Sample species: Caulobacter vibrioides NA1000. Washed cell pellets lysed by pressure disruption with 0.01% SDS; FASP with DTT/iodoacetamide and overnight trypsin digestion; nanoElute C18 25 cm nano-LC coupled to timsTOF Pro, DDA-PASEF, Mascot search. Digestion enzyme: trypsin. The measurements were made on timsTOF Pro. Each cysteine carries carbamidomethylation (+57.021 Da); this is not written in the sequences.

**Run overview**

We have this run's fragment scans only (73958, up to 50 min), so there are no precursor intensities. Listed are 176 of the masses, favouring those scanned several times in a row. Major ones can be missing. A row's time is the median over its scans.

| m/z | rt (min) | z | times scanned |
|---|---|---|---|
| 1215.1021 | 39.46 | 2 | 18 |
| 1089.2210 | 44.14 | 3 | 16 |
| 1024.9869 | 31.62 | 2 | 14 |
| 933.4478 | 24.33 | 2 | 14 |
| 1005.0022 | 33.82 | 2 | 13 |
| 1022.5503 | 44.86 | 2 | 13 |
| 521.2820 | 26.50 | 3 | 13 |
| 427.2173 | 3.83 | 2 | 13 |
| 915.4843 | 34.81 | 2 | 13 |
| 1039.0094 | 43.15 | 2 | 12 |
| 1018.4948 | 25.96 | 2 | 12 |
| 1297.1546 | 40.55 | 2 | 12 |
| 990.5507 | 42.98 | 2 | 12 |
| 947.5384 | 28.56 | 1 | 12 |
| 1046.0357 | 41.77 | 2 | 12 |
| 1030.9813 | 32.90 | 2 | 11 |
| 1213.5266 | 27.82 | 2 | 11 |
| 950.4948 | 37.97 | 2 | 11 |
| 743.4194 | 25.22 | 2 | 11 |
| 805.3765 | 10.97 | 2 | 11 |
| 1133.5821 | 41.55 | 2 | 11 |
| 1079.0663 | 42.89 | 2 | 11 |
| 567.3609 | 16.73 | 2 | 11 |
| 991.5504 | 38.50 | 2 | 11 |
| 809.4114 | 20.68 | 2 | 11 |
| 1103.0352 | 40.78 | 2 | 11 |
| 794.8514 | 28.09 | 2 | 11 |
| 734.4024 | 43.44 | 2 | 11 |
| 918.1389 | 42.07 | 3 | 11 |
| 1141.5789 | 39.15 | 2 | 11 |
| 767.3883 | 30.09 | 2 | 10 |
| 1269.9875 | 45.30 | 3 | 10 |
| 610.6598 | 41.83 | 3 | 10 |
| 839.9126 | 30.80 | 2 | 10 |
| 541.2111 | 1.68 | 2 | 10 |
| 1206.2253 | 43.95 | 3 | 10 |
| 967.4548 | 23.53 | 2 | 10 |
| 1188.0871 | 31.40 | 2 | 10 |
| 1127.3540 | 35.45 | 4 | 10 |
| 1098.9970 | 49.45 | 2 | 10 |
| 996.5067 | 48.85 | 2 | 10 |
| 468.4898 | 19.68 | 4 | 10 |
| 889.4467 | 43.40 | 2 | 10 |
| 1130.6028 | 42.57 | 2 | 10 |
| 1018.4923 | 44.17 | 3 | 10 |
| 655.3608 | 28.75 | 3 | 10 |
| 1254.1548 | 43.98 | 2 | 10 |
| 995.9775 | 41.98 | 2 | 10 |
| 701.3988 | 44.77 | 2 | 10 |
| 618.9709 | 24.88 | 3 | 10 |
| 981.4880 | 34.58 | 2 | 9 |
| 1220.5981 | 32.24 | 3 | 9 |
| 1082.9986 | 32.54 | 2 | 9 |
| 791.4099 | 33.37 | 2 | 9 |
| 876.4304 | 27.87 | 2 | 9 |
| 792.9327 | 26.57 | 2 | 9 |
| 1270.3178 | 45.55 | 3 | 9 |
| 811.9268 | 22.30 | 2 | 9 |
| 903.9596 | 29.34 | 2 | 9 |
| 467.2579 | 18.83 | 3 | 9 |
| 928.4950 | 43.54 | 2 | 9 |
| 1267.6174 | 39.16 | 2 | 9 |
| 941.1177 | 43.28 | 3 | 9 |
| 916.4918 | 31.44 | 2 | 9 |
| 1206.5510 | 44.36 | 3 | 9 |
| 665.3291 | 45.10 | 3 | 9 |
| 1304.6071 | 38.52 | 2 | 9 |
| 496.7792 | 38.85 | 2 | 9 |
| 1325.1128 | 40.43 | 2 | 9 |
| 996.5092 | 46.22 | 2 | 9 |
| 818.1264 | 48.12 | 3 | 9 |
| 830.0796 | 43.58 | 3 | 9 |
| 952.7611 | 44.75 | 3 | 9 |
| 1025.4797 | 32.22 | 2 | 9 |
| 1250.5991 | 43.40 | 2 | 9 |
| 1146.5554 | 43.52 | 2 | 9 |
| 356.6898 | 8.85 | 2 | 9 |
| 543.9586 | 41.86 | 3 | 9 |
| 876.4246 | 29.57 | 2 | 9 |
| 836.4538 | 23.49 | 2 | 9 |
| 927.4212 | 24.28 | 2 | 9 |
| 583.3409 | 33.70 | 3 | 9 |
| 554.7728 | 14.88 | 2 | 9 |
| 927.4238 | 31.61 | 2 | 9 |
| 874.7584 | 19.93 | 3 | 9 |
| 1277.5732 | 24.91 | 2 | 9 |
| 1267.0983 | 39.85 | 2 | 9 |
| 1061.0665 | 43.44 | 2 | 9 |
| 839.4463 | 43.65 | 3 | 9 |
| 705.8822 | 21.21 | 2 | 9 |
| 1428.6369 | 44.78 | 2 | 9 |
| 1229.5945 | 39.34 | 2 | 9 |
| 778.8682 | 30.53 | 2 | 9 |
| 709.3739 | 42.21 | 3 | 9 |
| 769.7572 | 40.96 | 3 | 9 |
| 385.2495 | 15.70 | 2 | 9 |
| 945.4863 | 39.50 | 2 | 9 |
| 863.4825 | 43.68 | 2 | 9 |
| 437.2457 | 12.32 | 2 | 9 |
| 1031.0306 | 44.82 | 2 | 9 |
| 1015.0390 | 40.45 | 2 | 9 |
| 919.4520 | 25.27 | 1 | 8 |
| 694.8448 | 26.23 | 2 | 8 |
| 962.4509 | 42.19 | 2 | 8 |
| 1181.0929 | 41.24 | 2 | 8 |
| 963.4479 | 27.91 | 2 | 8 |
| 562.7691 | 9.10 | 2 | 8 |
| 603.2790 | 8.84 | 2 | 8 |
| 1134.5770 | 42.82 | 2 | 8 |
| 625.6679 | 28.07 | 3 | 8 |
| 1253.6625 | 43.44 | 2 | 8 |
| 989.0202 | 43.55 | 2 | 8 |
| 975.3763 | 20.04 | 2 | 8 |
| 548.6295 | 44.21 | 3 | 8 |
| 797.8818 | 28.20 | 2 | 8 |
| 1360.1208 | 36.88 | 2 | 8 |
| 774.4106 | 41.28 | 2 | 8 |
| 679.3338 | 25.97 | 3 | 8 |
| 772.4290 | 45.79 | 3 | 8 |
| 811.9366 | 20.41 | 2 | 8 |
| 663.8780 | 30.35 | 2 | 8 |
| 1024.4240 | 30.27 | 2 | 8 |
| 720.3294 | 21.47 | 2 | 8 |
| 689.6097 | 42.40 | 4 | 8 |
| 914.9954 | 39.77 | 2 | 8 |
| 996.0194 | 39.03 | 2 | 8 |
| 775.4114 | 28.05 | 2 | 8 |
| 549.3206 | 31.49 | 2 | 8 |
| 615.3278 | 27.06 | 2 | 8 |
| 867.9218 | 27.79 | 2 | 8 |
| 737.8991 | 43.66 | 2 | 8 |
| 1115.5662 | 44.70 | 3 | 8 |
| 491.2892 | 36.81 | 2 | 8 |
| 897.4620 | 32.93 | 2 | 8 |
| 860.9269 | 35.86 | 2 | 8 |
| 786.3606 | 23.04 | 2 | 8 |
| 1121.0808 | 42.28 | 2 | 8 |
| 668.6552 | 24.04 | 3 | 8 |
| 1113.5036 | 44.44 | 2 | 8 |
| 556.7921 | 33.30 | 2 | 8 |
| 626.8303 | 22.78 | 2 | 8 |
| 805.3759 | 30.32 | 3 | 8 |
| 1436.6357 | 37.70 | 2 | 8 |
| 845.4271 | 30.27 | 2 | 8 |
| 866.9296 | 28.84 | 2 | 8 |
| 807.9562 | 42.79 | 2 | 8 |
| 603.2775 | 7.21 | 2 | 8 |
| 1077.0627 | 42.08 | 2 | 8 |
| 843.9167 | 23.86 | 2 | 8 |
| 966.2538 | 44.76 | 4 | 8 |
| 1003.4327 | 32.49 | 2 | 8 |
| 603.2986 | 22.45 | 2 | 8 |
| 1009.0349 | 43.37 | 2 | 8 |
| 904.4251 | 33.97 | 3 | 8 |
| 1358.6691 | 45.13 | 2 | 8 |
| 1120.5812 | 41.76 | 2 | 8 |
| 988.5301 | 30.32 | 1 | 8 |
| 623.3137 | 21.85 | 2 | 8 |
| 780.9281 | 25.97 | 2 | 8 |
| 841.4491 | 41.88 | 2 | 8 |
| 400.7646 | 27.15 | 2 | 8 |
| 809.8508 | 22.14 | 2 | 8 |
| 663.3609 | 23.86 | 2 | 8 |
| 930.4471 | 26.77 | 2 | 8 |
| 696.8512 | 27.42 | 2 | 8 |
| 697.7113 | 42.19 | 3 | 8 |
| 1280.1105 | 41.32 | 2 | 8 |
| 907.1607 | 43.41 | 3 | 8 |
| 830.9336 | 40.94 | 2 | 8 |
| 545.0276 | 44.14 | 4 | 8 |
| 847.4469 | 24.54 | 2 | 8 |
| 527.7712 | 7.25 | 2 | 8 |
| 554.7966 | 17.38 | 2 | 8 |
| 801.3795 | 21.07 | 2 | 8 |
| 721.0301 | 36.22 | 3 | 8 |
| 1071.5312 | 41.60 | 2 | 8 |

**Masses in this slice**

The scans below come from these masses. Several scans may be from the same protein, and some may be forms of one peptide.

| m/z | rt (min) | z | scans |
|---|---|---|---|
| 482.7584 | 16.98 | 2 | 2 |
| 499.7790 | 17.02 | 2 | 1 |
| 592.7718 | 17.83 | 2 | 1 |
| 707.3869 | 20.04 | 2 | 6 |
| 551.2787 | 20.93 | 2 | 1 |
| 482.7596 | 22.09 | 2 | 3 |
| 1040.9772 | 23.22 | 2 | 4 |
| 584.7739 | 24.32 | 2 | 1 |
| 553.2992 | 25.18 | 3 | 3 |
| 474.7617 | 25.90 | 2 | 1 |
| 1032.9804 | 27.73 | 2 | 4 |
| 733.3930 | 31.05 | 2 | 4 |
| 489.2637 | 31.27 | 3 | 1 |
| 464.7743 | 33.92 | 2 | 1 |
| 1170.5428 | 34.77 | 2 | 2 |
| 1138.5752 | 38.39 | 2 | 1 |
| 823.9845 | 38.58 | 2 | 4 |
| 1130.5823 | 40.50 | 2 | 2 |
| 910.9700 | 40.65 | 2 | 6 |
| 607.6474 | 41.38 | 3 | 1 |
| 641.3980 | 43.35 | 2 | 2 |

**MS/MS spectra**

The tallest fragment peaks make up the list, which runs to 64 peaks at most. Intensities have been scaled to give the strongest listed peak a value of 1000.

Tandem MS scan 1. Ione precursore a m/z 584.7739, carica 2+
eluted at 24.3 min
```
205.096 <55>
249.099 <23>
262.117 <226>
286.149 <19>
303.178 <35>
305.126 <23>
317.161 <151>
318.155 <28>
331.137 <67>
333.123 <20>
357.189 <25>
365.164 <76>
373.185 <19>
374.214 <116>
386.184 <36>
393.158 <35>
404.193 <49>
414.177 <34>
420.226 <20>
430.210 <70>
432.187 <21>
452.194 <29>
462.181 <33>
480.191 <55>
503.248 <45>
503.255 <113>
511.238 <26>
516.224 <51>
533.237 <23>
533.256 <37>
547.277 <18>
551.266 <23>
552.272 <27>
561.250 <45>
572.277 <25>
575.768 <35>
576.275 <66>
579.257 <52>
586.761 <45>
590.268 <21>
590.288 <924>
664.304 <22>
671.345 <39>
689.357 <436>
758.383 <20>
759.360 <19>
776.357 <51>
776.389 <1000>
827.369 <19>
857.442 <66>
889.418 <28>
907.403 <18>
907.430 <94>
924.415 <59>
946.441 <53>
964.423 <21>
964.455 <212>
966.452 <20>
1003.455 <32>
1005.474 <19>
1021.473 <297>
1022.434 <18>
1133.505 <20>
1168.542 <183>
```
What each peak is:
303.178  y2 +QR
374.214  y3 +A
503.255  y4 +E
590.288  y5 +S
689.357  y6 +V
776.389  y7 +S
907.430  y8 +M
964.455  y9 +G
1021.473  y10 +G
511.238  y10²⁺
205.096  b2 +FG
262.117  b3 +G
393.158  b4 +M
480.191  b5 +S
579.257  b6 +V
286.149  y2-NH3
357.189  y3-NH3
572.277  y5-H2O
671.345  y6-H2O
758.383  y7-H2O
759.360  y7-NH3
889.418  y8-H2O
946.441  y9-H2O
1003.455  y10-H2O
462.181  b5-H2O
561.250  b6-H2O
365.164  a4
452.194  a5
551.266  a6
575.768  precursor-H2O²⁺
1168.542  precursor
333.123  int GGMS
Sequence: FGGMSVSEAQR, 99%

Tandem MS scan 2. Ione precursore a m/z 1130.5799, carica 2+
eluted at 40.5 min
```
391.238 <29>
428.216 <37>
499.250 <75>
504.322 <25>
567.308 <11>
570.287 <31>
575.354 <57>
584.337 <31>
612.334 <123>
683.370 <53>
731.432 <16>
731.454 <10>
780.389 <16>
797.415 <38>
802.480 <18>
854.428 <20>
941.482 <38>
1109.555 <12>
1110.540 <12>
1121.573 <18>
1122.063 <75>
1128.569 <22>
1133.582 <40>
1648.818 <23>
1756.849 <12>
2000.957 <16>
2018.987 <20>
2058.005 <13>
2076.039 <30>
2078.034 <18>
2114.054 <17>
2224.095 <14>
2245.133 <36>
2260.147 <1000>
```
What each peak is:
391.238  y3 +MIK
504.322  y4 +L
575.354  y5 +A
731.454  y7 +GV
802.480  y8 +A
1133.582  y11 +TDD
1648.818  y17
2018.987  y21
2076.039  y22 +G
428.216  b5
499.250  b6 +A
612.334  b7 +I
683.370  b8 +A
797.415  b9 +N
854.428  b10 +G
941.482  b11 +S
1756.849  b20
2000.957  b22 +LM
2114.054  b23 +I
2058.005  y22-H2O
780.389  b9-NH3
1109.555  b13-H2O
1110.540  b13-NH3
584.337  a7
1121.573  precursor-H2O²⁺
1122.063  precursor-NH3²⁺
2260.147  precursor
Sequence: ALGGEAIANGSSVTDDAGVALMIK, 99%

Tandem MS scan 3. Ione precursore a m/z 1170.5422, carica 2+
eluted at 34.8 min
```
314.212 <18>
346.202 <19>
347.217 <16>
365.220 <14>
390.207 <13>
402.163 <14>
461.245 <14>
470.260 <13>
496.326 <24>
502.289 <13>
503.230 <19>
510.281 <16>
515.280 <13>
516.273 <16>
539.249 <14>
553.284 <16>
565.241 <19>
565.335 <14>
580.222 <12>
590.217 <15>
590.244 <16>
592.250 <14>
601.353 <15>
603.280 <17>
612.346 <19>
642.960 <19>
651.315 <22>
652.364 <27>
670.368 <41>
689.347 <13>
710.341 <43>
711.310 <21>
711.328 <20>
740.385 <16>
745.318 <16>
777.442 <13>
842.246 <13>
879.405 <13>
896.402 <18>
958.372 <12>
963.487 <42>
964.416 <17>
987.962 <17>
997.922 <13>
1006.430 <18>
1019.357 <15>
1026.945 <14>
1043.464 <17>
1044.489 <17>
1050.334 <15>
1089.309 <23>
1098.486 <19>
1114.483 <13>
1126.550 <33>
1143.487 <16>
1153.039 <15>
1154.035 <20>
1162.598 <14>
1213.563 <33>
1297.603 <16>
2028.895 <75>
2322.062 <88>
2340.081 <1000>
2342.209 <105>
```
What each peak is:
346.202  y4
710.341  y7 +SNY
896.402  y9 +GQ[Deamidated]
1043.464  y10 +F
964.416  y19²⁺
2028.895  y20 +T
601.353  b6
963.487  b10
1126.550  b11 +Y
1297.603  b13 +GN
1006.430  y20-NH3²⁺
670.368  b7-H2O
2340.081  precursor
Sequence: IVVTTSSSGMYGNFGQ[Deamidated]SNYGAAK, 35%; else IVVTTSSSGMYGNFGQSN[Deamidated]YGAAK, 15%
The peaks do not settle the modification site.

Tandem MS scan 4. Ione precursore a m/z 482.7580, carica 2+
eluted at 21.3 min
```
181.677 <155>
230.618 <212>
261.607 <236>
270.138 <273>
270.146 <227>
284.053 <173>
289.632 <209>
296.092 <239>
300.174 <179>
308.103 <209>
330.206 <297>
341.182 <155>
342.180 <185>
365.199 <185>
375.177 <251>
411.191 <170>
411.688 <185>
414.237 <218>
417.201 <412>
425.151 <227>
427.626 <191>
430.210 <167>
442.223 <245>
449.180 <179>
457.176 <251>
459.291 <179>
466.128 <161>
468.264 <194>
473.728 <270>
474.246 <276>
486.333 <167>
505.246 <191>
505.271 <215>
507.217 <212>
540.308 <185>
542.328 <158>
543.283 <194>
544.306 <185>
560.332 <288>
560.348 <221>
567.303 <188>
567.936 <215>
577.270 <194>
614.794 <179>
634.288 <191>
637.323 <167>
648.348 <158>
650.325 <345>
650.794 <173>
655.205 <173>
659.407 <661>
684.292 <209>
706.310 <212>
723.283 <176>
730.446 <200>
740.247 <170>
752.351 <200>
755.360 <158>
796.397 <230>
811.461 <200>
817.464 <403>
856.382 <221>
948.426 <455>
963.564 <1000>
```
What each peak is:
459.291  y5
560.348  y6 +T
659.407  y7 +V
330.206  y7²⁺
730.446  y8 +A
817.464  y9 +S
577.270  b6
542.328  y6-H2O
341.182  b4-CH4SO
474.246  precursor-NH3²⁺
Sequence: M[Oxidation]SAVTAIAGK, 99%

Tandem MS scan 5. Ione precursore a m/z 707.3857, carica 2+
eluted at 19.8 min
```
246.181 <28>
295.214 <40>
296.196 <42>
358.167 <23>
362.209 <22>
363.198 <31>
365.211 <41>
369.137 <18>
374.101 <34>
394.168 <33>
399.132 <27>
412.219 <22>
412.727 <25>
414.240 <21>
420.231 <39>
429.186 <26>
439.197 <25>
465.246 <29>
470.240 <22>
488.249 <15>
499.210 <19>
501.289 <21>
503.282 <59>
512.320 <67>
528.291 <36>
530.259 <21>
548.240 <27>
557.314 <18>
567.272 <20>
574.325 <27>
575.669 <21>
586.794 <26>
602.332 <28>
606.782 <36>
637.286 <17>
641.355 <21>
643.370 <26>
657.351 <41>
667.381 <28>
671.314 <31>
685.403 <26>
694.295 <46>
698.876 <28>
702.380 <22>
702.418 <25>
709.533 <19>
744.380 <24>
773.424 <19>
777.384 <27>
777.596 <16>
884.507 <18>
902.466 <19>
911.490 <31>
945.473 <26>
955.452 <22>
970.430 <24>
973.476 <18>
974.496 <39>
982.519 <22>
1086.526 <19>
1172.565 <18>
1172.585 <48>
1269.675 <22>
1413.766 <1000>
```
What each peak is:
246.181  y2 +VK
503.282  y5 +AAD
574.325  y6 +A
702.380  y7 +Q
773.424  y8 +A
902.466  y9 +E
973.476  y10 +A
1172.585  y12 +AQ
586.794  y12²⁺
512.320  b5
641.355  b6 +E
911.490  b9 +AQA
982.519  b10 +A
414.240  y4-H2O
295.214  b3-H2O
296.196  b3-NH3
412.219  b8-NH3²⁺
698.876  precursor-NH3²⁺
1413.766  precursor
Sequence: KIAQAEAQAAADVK, 99%

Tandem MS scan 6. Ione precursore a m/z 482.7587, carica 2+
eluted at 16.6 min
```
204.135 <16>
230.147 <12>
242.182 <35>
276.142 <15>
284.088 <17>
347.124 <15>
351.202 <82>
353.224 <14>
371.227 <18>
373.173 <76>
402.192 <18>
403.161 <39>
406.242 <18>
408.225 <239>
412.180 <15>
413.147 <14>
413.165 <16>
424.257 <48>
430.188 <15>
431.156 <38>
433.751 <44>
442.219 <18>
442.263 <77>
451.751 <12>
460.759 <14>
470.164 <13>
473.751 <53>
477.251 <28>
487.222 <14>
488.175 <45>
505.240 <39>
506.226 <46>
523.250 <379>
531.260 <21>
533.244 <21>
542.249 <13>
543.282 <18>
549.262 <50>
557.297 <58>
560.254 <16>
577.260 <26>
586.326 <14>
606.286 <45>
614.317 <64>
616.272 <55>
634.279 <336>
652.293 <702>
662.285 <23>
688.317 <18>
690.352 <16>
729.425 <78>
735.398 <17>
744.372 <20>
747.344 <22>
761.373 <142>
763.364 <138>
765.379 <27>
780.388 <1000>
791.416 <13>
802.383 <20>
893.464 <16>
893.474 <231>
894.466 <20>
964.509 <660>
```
What each peak is:
204.135  y2 +GK
230.147  y5²⁺ +AIA
506.226  b5
577.260  b6 +A
690.352  b7 +I
761.373  b8 +A
371.227  y4-NH3
442.263  y5-NH3
473.751  precursor-H2O²⁺
964.509  precursor
Sequence: M[Oxidation]SAVTAIAGK, 80%

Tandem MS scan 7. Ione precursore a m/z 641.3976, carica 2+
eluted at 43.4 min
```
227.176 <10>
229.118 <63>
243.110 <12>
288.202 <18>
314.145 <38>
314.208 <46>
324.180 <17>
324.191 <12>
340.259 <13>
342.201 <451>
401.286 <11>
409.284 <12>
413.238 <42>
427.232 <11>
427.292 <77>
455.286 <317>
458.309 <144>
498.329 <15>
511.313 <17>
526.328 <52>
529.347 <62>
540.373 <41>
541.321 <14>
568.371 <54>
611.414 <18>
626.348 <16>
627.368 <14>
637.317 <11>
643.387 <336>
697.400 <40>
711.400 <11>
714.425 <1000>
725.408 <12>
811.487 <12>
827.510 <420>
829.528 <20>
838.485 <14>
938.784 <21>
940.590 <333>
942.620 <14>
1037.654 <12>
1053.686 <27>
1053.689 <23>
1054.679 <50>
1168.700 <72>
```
What each peak is:
288.202  y2 +LR
401.286  y3 +I
458.309  y4 +G
529.347  y5 +A
643.387  y6 +N
714.425  y7 +A
827.510  y8 +I
940.590  y9 +L
1053.686  y10 +I
1168.700  y11 +D
229.118  b2 +ID
342.201  b3 +I
455.286  b4 +L
568.371  b5 +I
697.400  y7-NH3
324.191  b3-H2O
314.208  a3
427.292  a4
540.373  a5
227.176  int IL
243.110  int NAG
314.145  int ANAG
340.259  int ILI
Sequence: IDILIANAGILR, 99%

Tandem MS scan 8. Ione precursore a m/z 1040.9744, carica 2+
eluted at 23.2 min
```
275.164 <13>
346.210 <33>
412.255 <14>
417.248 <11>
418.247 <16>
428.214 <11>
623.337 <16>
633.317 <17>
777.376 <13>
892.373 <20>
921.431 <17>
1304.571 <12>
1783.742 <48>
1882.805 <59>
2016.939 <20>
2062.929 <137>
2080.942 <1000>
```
What each peak is:
346.210  y3 +AQK
417.248  y4 +A
633.317  y6 +SE
777.376  y8 +GS
921.431  y10 +SG
1783.742  y19
892.373  y19²⁺
1882.805  y20 +V
412.255  b4
1304.571  b14
623.337  b6-NH3
2080.942  precursor
Sequence: VVVNDLGGSM[Oxidation]DGSGGSSEAAQK, 90%

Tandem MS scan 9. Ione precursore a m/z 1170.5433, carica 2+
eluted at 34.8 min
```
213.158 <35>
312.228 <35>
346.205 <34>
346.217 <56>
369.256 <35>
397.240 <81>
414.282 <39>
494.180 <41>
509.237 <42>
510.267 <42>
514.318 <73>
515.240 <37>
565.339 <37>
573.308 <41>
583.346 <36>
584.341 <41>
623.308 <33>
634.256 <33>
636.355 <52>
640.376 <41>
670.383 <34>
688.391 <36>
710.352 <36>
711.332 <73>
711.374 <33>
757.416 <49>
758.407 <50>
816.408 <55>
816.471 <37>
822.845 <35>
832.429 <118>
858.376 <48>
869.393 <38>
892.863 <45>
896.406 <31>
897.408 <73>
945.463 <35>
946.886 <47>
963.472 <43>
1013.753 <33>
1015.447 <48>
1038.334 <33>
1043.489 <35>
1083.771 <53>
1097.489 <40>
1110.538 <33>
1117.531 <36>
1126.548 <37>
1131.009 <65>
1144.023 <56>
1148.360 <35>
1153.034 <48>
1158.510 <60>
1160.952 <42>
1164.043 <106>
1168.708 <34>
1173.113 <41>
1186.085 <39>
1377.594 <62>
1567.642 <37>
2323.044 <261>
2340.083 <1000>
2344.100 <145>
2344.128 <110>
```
What each peak is:
346.205  y4
623.308  y6 +NY
710.352  y7 +S
896.406  y9 +GQ[Deamidated]
1043.489  y10 +F
1377.594  y13 +YGN
213.158  b2 +IV
312.228  b3 +V
514.318  b5 +TT
688.391  b7 +SS
832.429  b9 +SG
963.472  b10 +M
1126.548  b11 +Y
583.346  b6-H2O
670.383  b7-H2O
757.416  b8-H2O
945.463  b10-H2O
Sequence: IVVTTSSSGMYGNFGQ[Deamidated]SNYGAAK, 75%; else IVVTTSSSGMYGNFGQSN[Deamidated]YGAAK, 15%
The peaks do not settle the modification site.

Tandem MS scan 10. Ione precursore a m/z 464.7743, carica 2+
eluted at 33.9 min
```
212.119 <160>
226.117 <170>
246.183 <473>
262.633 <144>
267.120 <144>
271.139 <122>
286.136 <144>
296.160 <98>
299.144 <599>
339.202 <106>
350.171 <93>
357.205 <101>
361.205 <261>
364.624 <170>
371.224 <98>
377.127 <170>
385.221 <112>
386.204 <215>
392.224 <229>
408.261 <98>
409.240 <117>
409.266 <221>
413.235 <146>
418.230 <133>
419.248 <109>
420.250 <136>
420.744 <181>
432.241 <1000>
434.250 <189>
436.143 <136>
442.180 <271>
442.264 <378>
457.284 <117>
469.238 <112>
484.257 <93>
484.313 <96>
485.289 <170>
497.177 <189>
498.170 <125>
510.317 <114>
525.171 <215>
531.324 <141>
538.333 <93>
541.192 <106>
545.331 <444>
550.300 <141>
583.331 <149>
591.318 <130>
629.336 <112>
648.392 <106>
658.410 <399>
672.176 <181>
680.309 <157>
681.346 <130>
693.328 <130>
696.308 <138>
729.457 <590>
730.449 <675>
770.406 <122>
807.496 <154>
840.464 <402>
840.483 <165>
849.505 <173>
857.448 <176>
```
What each peak is:
246.183  y2 +VK
361.205  y3 +D
432.241  y4 +A
545.331  y5 +L
658.410  y6 +L
729.457  y7 +A
271.139  b3 +AQA
840.483  y8-NH3
420.250  y8-H2O²⁺
420.744  y8-NH3²⁺
286.136  int ADV
413.235  int LLAD
Sequence: AQALLADVK, 99%

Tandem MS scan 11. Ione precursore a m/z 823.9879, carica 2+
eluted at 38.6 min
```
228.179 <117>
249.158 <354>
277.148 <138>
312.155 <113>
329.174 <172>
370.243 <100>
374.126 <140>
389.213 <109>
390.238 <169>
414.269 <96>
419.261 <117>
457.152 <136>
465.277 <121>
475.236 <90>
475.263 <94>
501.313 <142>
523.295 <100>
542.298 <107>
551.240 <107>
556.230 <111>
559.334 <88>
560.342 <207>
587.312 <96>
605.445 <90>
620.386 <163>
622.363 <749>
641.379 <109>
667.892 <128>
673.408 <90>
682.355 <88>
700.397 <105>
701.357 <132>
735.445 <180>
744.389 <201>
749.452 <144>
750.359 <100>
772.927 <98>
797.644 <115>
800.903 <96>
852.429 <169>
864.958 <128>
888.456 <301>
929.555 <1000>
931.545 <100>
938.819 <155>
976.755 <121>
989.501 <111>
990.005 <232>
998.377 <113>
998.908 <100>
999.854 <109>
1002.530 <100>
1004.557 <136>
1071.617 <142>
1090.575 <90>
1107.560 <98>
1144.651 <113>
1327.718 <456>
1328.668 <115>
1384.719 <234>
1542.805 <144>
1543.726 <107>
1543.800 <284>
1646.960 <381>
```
What each peak is:
622.363  y5
735.445  y6 +L
929.555  y8 +PP
465.277  y8²⁺
1144.651  y11 +GSA
390.238  b3 +LYI
560.342  b5 +LG
370.243  y3-H2O
700.397  b7-H2O
249.158  a2
1646.960  precursor
Sequence: LYILGSAPPLPHQLK, 90%

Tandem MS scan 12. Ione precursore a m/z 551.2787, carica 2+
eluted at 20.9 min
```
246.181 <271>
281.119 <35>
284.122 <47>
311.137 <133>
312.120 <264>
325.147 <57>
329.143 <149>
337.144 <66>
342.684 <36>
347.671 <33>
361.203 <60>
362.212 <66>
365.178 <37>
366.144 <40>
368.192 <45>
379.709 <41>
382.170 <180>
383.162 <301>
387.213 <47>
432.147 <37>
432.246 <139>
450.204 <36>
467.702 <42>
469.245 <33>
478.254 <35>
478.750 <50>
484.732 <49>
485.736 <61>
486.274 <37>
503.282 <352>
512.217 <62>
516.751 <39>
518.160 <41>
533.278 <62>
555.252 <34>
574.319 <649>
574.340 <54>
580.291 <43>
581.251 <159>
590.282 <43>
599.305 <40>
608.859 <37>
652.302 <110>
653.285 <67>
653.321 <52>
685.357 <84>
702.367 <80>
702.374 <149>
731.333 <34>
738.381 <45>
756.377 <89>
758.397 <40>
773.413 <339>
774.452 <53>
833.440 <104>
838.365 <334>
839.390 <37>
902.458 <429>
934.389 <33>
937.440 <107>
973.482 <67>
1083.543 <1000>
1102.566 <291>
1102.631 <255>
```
Relative to scan 5, this peptide measures about 312.21 Da lighter. Shared peaks include scan 5's y2, y5, y6, y7, y8, y9 and y10. Moved by the same mass: scan 5's b6 to 329.143 (b3 here).
What each peak is:
246.181  y2 +VK
361.203  y3 +D
432.246  y4 +A
503.282  y5 +A
574.319  y6 +A
702.374  y7 +Q
773.413  y8 +A
387.213  y8²⁺
902.458  y9 +E
973.482  y10 +A
329.143  b3 +QAE
685.357  y7-NH3
342.684  y7-H2O²⁺
756.377  y8-NH3
311.137  b3-H2O
312.120  b3-NH3
382.170  b4-H2O
383.162  b4-NH3
652.302  b7-H2O
653.285  b7-NH3
838.365  b9-H2O
937.440  b10-H2O
Sequence: QAEAQAAADVK, 99%

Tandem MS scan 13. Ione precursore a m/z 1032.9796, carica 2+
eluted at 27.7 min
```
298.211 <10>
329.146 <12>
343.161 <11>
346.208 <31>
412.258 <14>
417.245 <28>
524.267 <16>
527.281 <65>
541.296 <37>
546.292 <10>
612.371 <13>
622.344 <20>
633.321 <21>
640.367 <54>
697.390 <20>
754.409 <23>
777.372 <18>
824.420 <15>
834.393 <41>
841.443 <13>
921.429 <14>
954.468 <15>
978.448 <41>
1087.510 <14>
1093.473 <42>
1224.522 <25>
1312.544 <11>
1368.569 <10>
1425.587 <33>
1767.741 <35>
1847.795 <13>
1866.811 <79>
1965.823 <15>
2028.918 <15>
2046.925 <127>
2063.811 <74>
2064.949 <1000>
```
Against scan 8, this peptide measures about 15.99 Da lighter. The peaks in common include that scan's b4, y3, y4, y6, y8 and y10. Moved by the same mass: that scan's y19 to 1767.741, y20 to 1866.811.
What each peak is:
346.208  y3 +AQK
417.245  y4 +A
546.292  y5 +E
633.321  y6 +S
777.372  y8 +GS
834.393  y9 +G
921.429  y10 +S
978.448  y11 +G
1093.473  y12 +D
1224.522  y13 +M
1368.569  y15 +GS
1425.587  y16 +G
1767.741  y19 +NDL
1866.811  y20 +V
298.211  b3 +VVV
412.258  b4 +N
527.281  b5 +D
640.367  b6 +L
697.390  b7 +G
754.409  b8 +G
841.443  b9 +S
1087.510  b11 +MD
824.420  b9-NH3
954.468  b10-H2O
612.371  a6
2064.949  precursor
329.146  int VND
343.161  int NDL
Sequence: VVVNDLGGSMDGSGGSSEAAQK, 99%

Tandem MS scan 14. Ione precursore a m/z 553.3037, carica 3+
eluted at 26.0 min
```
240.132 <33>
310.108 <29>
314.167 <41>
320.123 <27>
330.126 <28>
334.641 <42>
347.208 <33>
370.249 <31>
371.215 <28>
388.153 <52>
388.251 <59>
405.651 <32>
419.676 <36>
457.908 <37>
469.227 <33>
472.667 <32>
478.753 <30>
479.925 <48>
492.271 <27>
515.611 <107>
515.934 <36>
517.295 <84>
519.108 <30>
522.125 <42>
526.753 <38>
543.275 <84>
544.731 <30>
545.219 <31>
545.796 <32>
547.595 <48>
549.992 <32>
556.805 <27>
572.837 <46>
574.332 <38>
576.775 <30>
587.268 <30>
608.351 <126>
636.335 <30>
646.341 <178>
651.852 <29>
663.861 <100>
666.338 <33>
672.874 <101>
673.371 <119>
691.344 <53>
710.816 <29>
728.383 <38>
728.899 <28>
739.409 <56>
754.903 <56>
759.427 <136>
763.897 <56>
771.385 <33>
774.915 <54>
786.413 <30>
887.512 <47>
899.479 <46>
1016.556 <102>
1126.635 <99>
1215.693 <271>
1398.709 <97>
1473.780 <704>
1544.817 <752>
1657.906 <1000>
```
What each peak is:
388.251  y3 +QIK
517.295  y4 +E
646.341  y5 +E
759.427  y6 +L
887.512  y7 +K
1016.556  y8 +E
572.837  y9²⁺ +K
1215.693  y10 +A
608.351  y10²⁺
672.874  y11²⁺ +E
1473.780  y12 +E
1544.817  y13 +A
515.611  y13³⁺
314.167  b3 +LAE
771.385  b7
899.479  b8 +K
1398.709  b12
371.215  y6-H2O²⁺
1126.635  y9-H2O
663.861  y11-H2O²⁺
728.383  y12-H2O²⁺
763.897  y13-H2O²⁺
691.344  b12-NH3²⁺
1657.906  precursor
673.371  y11²⁺ iso1
Sequence: LAEEAKEKLEEQIK, 99%

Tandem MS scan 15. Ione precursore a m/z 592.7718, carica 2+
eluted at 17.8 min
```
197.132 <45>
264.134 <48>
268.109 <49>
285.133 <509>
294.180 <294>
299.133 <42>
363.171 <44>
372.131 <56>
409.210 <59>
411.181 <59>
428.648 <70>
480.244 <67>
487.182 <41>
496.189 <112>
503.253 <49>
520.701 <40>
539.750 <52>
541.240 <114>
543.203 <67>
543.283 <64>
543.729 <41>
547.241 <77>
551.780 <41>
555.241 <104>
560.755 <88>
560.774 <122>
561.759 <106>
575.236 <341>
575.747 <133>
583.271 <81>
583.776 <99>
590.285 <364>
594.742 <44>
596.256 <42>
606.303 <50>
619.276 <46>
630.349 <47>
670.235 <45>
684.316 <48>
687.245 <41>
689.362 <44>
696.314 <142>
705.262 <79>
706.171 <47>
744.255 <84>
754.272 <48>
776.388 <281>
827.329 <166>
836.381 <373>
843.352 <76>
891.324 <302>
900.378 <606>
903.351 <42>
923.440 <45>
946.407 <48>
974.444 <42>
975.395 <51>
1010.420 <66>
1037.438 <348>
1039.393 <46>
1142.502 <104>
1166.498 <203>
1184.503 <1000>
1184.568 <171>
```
Against scan 1, this peptide measures about 16.00 Da heavier. Shared peaks include scan 1's y4, y5, y6 and y7. Shifted by that mass: scan 1's b5 to 496.189, y8 to 923.440.
What each peak is:
503.253  y4
590.285  y5 +S
689.362  y6 +V
776.388  y7 +S
923.440  y8 +M[Oxidation]
496.189  b5
1010.420  b10
560.774  precursor-CH4SO²⁺
583.776  precursor-H2O²⁺
Sequence: FGGM[Oxidation]SVSEAQR, 90%
Likely co-fragmented peptide: FHGM[Oxidation]SEADFK (2+, m/z 592.76): b2 285.133, y2 294.180, y3 409.210, y4 480.244, y6 696.314, b6 705.262, y7 843.352, b8 891.324, y8 900.378, y9 1037.438

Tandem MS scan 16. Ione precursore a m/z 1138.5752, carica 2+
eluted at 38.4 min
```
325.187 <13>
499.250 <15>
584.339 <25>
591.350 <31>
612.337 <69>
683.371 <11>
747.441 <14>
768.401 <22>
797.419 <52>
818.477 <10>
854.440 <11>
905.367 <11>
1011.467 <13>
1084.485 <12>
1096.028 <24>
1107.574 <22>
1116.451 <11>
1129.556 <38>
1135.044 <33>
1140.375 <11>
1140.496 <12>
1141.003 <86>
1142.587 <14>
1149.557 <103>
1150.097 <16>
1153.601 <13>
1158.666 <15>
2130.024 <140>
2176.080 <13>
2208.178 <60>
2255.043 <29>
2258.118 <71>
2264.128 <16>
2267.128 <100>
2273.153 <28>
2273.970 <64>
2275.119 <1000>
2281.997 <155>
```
Against scan 2, the neutral mass is about 15.99 Da heavier. The peaks in common include scan 2's b6, b7, b8, b9 and b10. Moved by the same mass: scan 2's b23 to 2130.024, y5 to 591.350, y7 to 747.441, y8 to 818.477.
What each peak is:
591.350  y5
747.441  y7 +GV
818.477  y8 +A
499.250  b6
612.337  b7 +I
683.371  b8 +A
797.419  b9 +N
854.440  b10 +G
2130.024  b23
1011.467  b12-NH3
584.339  a7
1129.556  precursor-H2O²⁺
Sequence: ALGGEAIANGSSVTDDAGVALM[Oxidation]IK, 90%

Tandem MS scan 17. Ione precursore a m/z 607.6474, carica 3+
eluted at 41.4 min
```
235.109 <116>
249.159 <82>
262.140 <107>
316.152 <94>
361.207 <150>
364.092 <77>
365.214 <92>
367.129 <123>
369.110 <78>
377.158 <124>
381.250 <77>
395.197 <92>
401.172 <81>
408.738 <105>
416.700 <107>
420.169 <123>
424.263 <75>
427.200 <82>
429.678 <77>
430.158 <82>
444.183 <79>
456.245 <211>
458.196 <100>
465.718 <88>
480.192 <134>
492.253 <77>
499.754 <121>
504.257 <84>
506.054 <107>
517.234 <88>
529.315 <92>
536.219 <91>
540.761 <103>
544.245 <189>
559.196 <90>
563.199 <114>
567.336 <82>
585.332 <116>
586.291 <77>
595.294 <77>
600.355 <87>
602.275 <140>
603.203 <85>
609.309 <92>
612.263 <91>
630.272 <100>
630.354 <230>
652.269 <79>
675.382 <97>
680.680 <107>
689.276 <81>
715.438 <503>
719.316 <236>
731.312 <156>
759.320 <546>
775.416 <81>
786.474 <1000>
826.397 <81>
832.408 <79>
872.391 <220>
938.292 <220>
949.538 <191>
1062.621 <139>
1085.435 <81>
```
What each peak is:
262.140  y2 +DK
361.207  y3 +V
715.438  y6 +LQI
786.474  y7 +A
949.538  y8 +Y
1062.621  y9 +L
316.152  b3 +VTD
630.272  b7
759.320  b8 +E
872.391  b9 +L
585.332  y5-NH3
612.263  b7-H2O
602.275  a7
456.245  int QIVD
Sequence: VTDADGAELYALQIVDK, 99%

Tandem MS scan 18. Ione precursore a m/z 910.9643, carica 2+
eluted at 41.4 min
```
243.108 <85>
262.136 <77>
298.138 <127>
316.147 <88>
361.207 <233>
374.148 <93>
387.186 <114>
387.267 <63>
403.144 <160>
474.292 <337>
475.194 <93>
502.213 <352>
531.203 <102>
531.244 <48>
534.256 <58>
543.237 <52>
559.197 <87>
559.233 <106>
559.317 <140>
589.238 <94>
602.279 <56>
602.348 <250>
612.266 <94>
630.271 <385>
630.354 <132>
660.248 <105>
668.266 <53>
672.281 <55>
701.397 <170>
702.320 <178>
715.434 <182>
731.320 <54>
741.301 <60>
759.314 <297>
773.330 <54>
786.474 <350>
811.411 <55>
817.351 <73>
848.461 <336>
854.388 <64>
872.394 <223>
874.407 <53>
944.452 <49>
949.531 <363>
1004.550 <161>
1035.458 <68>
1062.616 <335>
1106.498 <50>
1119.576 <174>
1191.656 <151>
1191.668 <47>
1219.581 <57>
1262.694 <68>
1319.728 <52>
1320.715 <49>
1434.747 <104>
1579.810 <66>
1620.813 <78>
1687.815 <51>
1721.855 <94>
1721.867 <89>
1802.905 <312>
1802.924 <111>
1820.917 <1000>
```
The same neutral mass as scan 17, at another charge and at about the same time. Shared peaks include that scan's b8, b9, y2, y3, y6, y7, y8 and y9.
What each peak is:
262.136  y2 +DK
361.207  y3 +V
474.292  y4 +I
602.348  y5 +Q
715.434  y6 +L
786.474  y7 +A
949.531  y8 +Y
1062.616  y9 +L
1191.656  y10 +E
1262.694  y11 +A
1319.728  y12 +G
1434.747  y13 +D
1620.813  y15 +DA
1721.855  y16 +T
316.147  b3 +VTD
387.186  b4 +A
502.213  b5 +D
559.233  b6 +G
630.271  b7 +A
759.314  b8 +E
872.394  b9 +L
1035.458  b10 +Y
1106.498  b11 +A
1219.581  b12 +L
298.138  b3-H2O
612.266  b7-H2O
741.301  b8-H2O
854.388  b9-H2O
602.279  a7
731.320  a8
1820.917  precursor
403.144  int TDAD
Sequence: VTDADGAELYALQIVDK, 99%

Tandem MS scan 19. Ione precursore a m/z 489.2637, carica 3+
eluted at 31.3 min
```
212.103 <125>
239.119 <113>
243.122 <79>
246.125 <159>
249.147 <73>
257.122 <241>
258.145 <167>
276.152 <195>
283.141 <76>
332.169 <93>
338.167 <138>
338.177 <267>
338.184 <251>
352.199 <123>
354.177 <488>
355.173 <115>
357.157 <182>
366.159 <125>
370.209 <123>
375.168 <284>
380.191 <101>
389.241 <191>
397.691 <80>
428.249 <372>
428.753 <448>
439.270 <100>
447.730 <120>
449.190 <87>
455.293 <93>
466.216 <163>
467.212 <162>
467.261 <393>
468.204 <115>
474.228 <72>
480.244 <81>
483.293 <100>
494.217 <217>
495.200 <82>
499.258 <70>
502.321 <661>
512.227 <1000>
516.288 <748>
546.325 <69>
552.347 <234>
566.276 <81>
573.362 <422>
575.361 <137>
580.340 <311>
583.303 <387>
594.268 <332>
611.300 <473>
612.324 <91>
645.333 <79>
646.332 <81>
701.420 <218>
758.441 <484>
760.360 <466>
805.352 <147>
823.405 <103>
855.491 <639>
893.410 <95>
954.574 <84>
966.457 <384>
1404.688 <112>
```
What each peak is:
276.152  y2 +EK
389.241  y3 +L
502.321  y4 +L
573.362  y5 +A
701.420  y7 +GA
758.441  y8 +G
855.491  y9 +P
428.249  y9²⁺
954.574  y10 +V
375.168  b3 +CLT
512.227  b4 +H
611.300  b5 +V
258.145  y2-H2O
357.157  b3-H2O
494.217  b4-H2O
246.125  a2
583.303  a5
212.103  int PGG
257.122  int GGAA
283.141  int PGGA
338.184  int THV
352.199  int LTH
354.177  int PGGAA
467.261  int PGGAAL
Sequence: CLTHVPGGAALLEK, 99%

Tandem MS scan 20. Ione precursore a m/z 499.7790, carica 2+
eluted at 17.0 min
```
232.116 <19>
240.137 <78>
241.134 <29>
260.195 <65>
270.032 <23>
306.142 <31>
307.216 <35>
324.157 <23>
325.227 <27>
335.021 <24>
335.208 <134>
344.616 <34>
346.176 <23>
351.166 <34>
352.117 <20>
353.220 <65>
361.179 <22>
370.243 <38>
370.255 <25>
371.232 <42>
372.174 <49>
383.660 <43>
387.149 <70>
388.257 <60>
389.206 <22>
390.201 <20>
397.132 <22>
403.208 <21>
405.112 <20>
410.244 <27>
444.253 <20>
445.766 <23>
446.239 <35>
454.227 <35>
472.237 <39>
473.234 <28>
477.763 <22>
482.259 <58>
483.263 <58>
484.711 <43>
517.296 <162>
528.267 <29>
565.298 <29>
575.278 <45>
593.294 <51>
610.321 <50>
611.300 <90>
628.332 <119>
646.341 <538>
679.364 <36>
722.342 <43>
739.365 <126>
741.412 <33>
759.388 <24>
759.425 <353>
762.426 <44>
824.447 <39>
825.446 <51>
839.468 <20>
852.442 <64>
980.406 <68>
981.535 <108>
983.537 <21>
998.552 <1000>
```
Against scan 14, the neutral mass is about 659.35 Da lighter. Recurring here: scan 14's y3, y4, y5 and y6. Moved by the same mass: scan 14's b8 to 240.137 (b2 here), b12 to 739.365 (b6 here).
What each peak is:
260.195  y2 +IK
388.257  y3 +Q
517.296  y4 +E
646.341  y5 +E
759.425  y6 +L
240.137  b2 +[Glu->pyro-Glu]-EK
353.220  b3 +L
482.259  b4 +E
611.300  b5 +E
739.365  b6 +Q
852.442  b7 +I
370.243  y3-H2O
371.232  y3-NH3
628.332  y5-H2O
741.412  y6-H2O
335.208  b3-H2O
593.294  b5-H2O
722.342  b6-NH3
361.179  b6-H2O²⁺
325.227  a3
824.447  a7
998.552  precursor
372.174  int LEE
387.149  int EEQ
Sequence: [Glu->pyro-Glu]-EKLEEQIK, 70%

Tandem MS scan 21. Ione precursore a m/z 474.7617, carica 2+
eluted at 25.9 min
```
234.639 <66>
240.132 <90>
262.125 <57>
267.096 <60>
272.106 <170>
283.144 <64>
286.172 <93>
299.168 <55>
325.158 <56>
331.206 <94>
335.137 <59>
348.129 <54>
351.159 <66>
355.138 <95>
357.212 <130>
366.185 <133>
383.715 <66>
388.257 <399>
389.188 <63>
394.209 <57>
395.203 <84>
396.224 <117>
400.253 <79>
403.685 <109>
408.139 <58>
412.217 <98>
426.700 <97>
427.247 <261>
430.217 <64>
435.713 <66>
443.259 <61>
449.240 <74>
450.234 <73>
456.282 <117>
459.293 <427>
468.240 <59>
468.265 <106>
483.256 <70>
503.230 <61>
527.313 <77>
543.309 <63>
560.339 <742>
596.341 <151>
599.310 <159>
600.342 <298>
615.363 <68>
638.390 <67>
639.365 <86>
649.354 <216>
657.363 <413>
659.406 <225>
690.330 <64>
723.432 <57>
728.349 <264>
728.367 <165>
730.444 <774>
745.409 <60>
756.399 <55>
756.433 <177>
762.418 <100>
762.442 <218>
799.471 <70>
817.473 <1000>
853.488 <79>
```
Compared with scan 4, the neutral mass is about 15.99 Da lighter. The peaks in common include that scan's y5, y6, y7, y8 and y9.
What each peak is:
388.257  y4
459.293  y5 +A
560.339  y6 +T
659.406  y7 +V
730.444  y8 +A
817.473  y9 +S
389.188  b4
543.309  y6-NH3
357.212  y8-NH3²⁺
799.471  y9-H2O
272.106  b3-H2O
262.125  a3
Sequence: MSAVTAIAGK, 99%

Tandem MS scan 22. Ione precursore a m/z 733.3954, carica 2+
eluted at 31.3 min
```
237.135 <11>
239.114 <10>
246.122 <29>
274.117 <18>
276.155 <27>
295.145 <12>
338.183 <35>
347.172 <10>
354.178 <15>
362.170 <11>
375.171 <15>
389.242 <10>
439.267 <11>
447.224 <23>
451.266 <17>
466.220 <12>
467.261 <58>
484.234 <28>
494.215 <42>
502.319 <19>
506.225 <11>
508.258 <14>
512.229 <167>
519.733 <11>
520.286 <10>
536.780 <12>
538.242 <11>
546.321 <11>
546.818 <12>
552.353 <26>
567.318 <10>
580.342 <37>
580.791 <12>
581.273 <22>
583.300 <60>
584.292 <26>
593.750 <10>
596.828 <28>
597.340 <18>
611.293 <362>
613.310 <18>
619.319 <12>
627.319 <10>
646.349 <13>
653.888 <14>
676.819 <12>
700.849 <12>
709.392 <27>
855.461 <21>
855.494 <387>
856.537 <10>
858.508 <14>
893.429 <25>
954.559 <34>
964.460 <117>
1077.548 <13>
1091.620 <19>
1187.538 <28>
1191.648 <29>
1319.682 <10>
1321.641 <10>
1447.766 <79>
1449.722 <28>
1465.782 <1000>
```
The same neutral mass as scan 19, in a different charge state and at about the same time. Shared peaks include scan 19's b3, b4, b5, y2, y3, y4, y9 and y10.
What each peak is:
276.155  y2 +EK
389.242  y3 +L
502.319  y4 +L
855.494  y9
954.559  y10 +V
1091.620  y11 +H
546.321  y11²⁺
596.828  y12²⁺ +T
274.117  b2 +CL
375.171  b3 +T
512.229  b4 +H
611.293  b5 +V
893.429  b9
447.224  b9²⁺
964.460  b10 +A
1077.548  b11 +L
1319.682  b13 +LE
494.215  b4-H2O
347.172  a3
484.234  a4
583.300  a5
1465.782  precursor
237.135  int HV
239.114  int TH
338.183  int THV
354.178  int PGGAA
451.266  int LTHV
467.261  int PGGAAL
Sequence: CLTHVPGGAALLEK, 99%

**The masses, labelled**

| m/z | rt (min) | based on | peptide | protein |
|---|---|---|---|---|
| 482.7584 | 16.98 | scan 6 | M[Oxidation]SAVTAIAGK (uncertain) | GumN superfamily protein (A0A0H3CEF6), if the peptide is right |
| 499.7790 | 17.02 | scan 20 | [Glu->pyro-Glu]-EKLEEQIK (uncertain) | atpF, if the peptide is right |
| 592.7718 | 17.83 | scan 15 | FGGM[Oxidation]SVSEAQR | Transposase (A0A0H3CAT5) |
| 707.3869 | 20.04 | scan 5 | KIAQAEAQAAADVK | atpF |
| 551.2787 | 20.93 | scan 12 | QAEAQAAADVK | atpF |
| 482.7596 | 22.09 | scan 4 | M[Oxidation]SAVTAIAGK | GumN superfamily protein (A0A0H3CEF6) |
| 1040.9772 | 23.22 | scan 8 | VVVNDLGGSM[Oxidation]DGSGGSSEAAQK | Short-chain alcohol dehydrogenase (A0A0H3C9R0) |
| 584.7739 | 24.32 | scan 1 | FGGMSVSEAQR | Transposase (A0A0H3CAT5) |
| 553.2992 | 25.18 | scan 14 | LAEEAKEKLEEQIK | atpF |
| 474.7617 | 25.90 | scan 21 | MSAVTAIAGK | GumN superfamily protein (A0A0H3CEF6) |
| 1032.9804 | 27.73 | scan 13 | VVVNDLGGSMDGSGGSSEAAQK | Short-chain alcohol dehydrogenase (A0A0H3C9R0) |
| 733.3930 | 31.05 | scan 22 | CLTHVPGGAALLEK | GumN superfamily protein (A0A0H3CEF6) |
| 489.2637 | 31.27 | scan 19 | CLTHVPGGAALLEK | GumN superfamily protein (A0A0H3CEF6) |
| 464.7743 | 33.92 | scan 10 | AQALLADVK | atpF |
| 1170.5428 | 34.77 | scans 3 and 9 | IVVTTSSSGMYGNFGQ[Deamidated]SNYGAAK (site uncertain) | Short-chain alcohol dehydrogenase (A0A0H3C9R0) |
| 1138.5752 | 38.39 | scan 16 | ALGGEAIANGSSVTDDAGVALM[Oxidation]IK | Short-chain alcohol dehydrogenase (A0A0H3C9R0) |
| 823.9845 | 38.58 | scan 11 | LYILGSAPPLPHQLK | GumN superfamily protein (A0A0H3CEF6) |
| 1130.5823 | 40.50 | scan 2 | ALGGEAIANGSSVTDDAGVALMIK | Short-chain alcohol dehydrogenase (A0A0H3C9R0) |
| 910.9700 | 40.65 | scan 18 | VTDADGAELYALQIVDK | Uncharacterized protein (A0A0H3CFW6) |
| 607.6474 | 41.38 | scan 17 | VTDADGAELYALQIVDK | Uncharacterized protein (A0A0H3CFW6) |
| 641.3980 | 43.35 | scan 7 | IDILIANAGILR | Short-chain alcohol dehydrogenase (A0A0H3C9R0) |

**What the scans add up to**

- Scans 2, 7, 8, 9, 13 and 16: 4 peptides of Short-chain alcohol dehydrogenase (CCNA_02178, A0A0H3C9R0). These scans cover residues 35-56, 63-86, 95-106 and 148-170 of its 301 residues. Scan 3 may belong here too.
- Scans 4, 11, 19, 21 and 22: 3 peptides of GumN superfamily protein (CCNA_03815, A0A0H3CEF6). These scans cover residues 61-75, 199-208 and 259-272 of its 322 residues. Scan 6 may belong here too.
- Scans 5, 10, 12 and 14: 4 peptides of ATP synthase subunit b (atpF, Q9AB66). These scans cover residues 62-70, 94-107 and 116-129 of its 169 residues. Scan 20 may belong here too.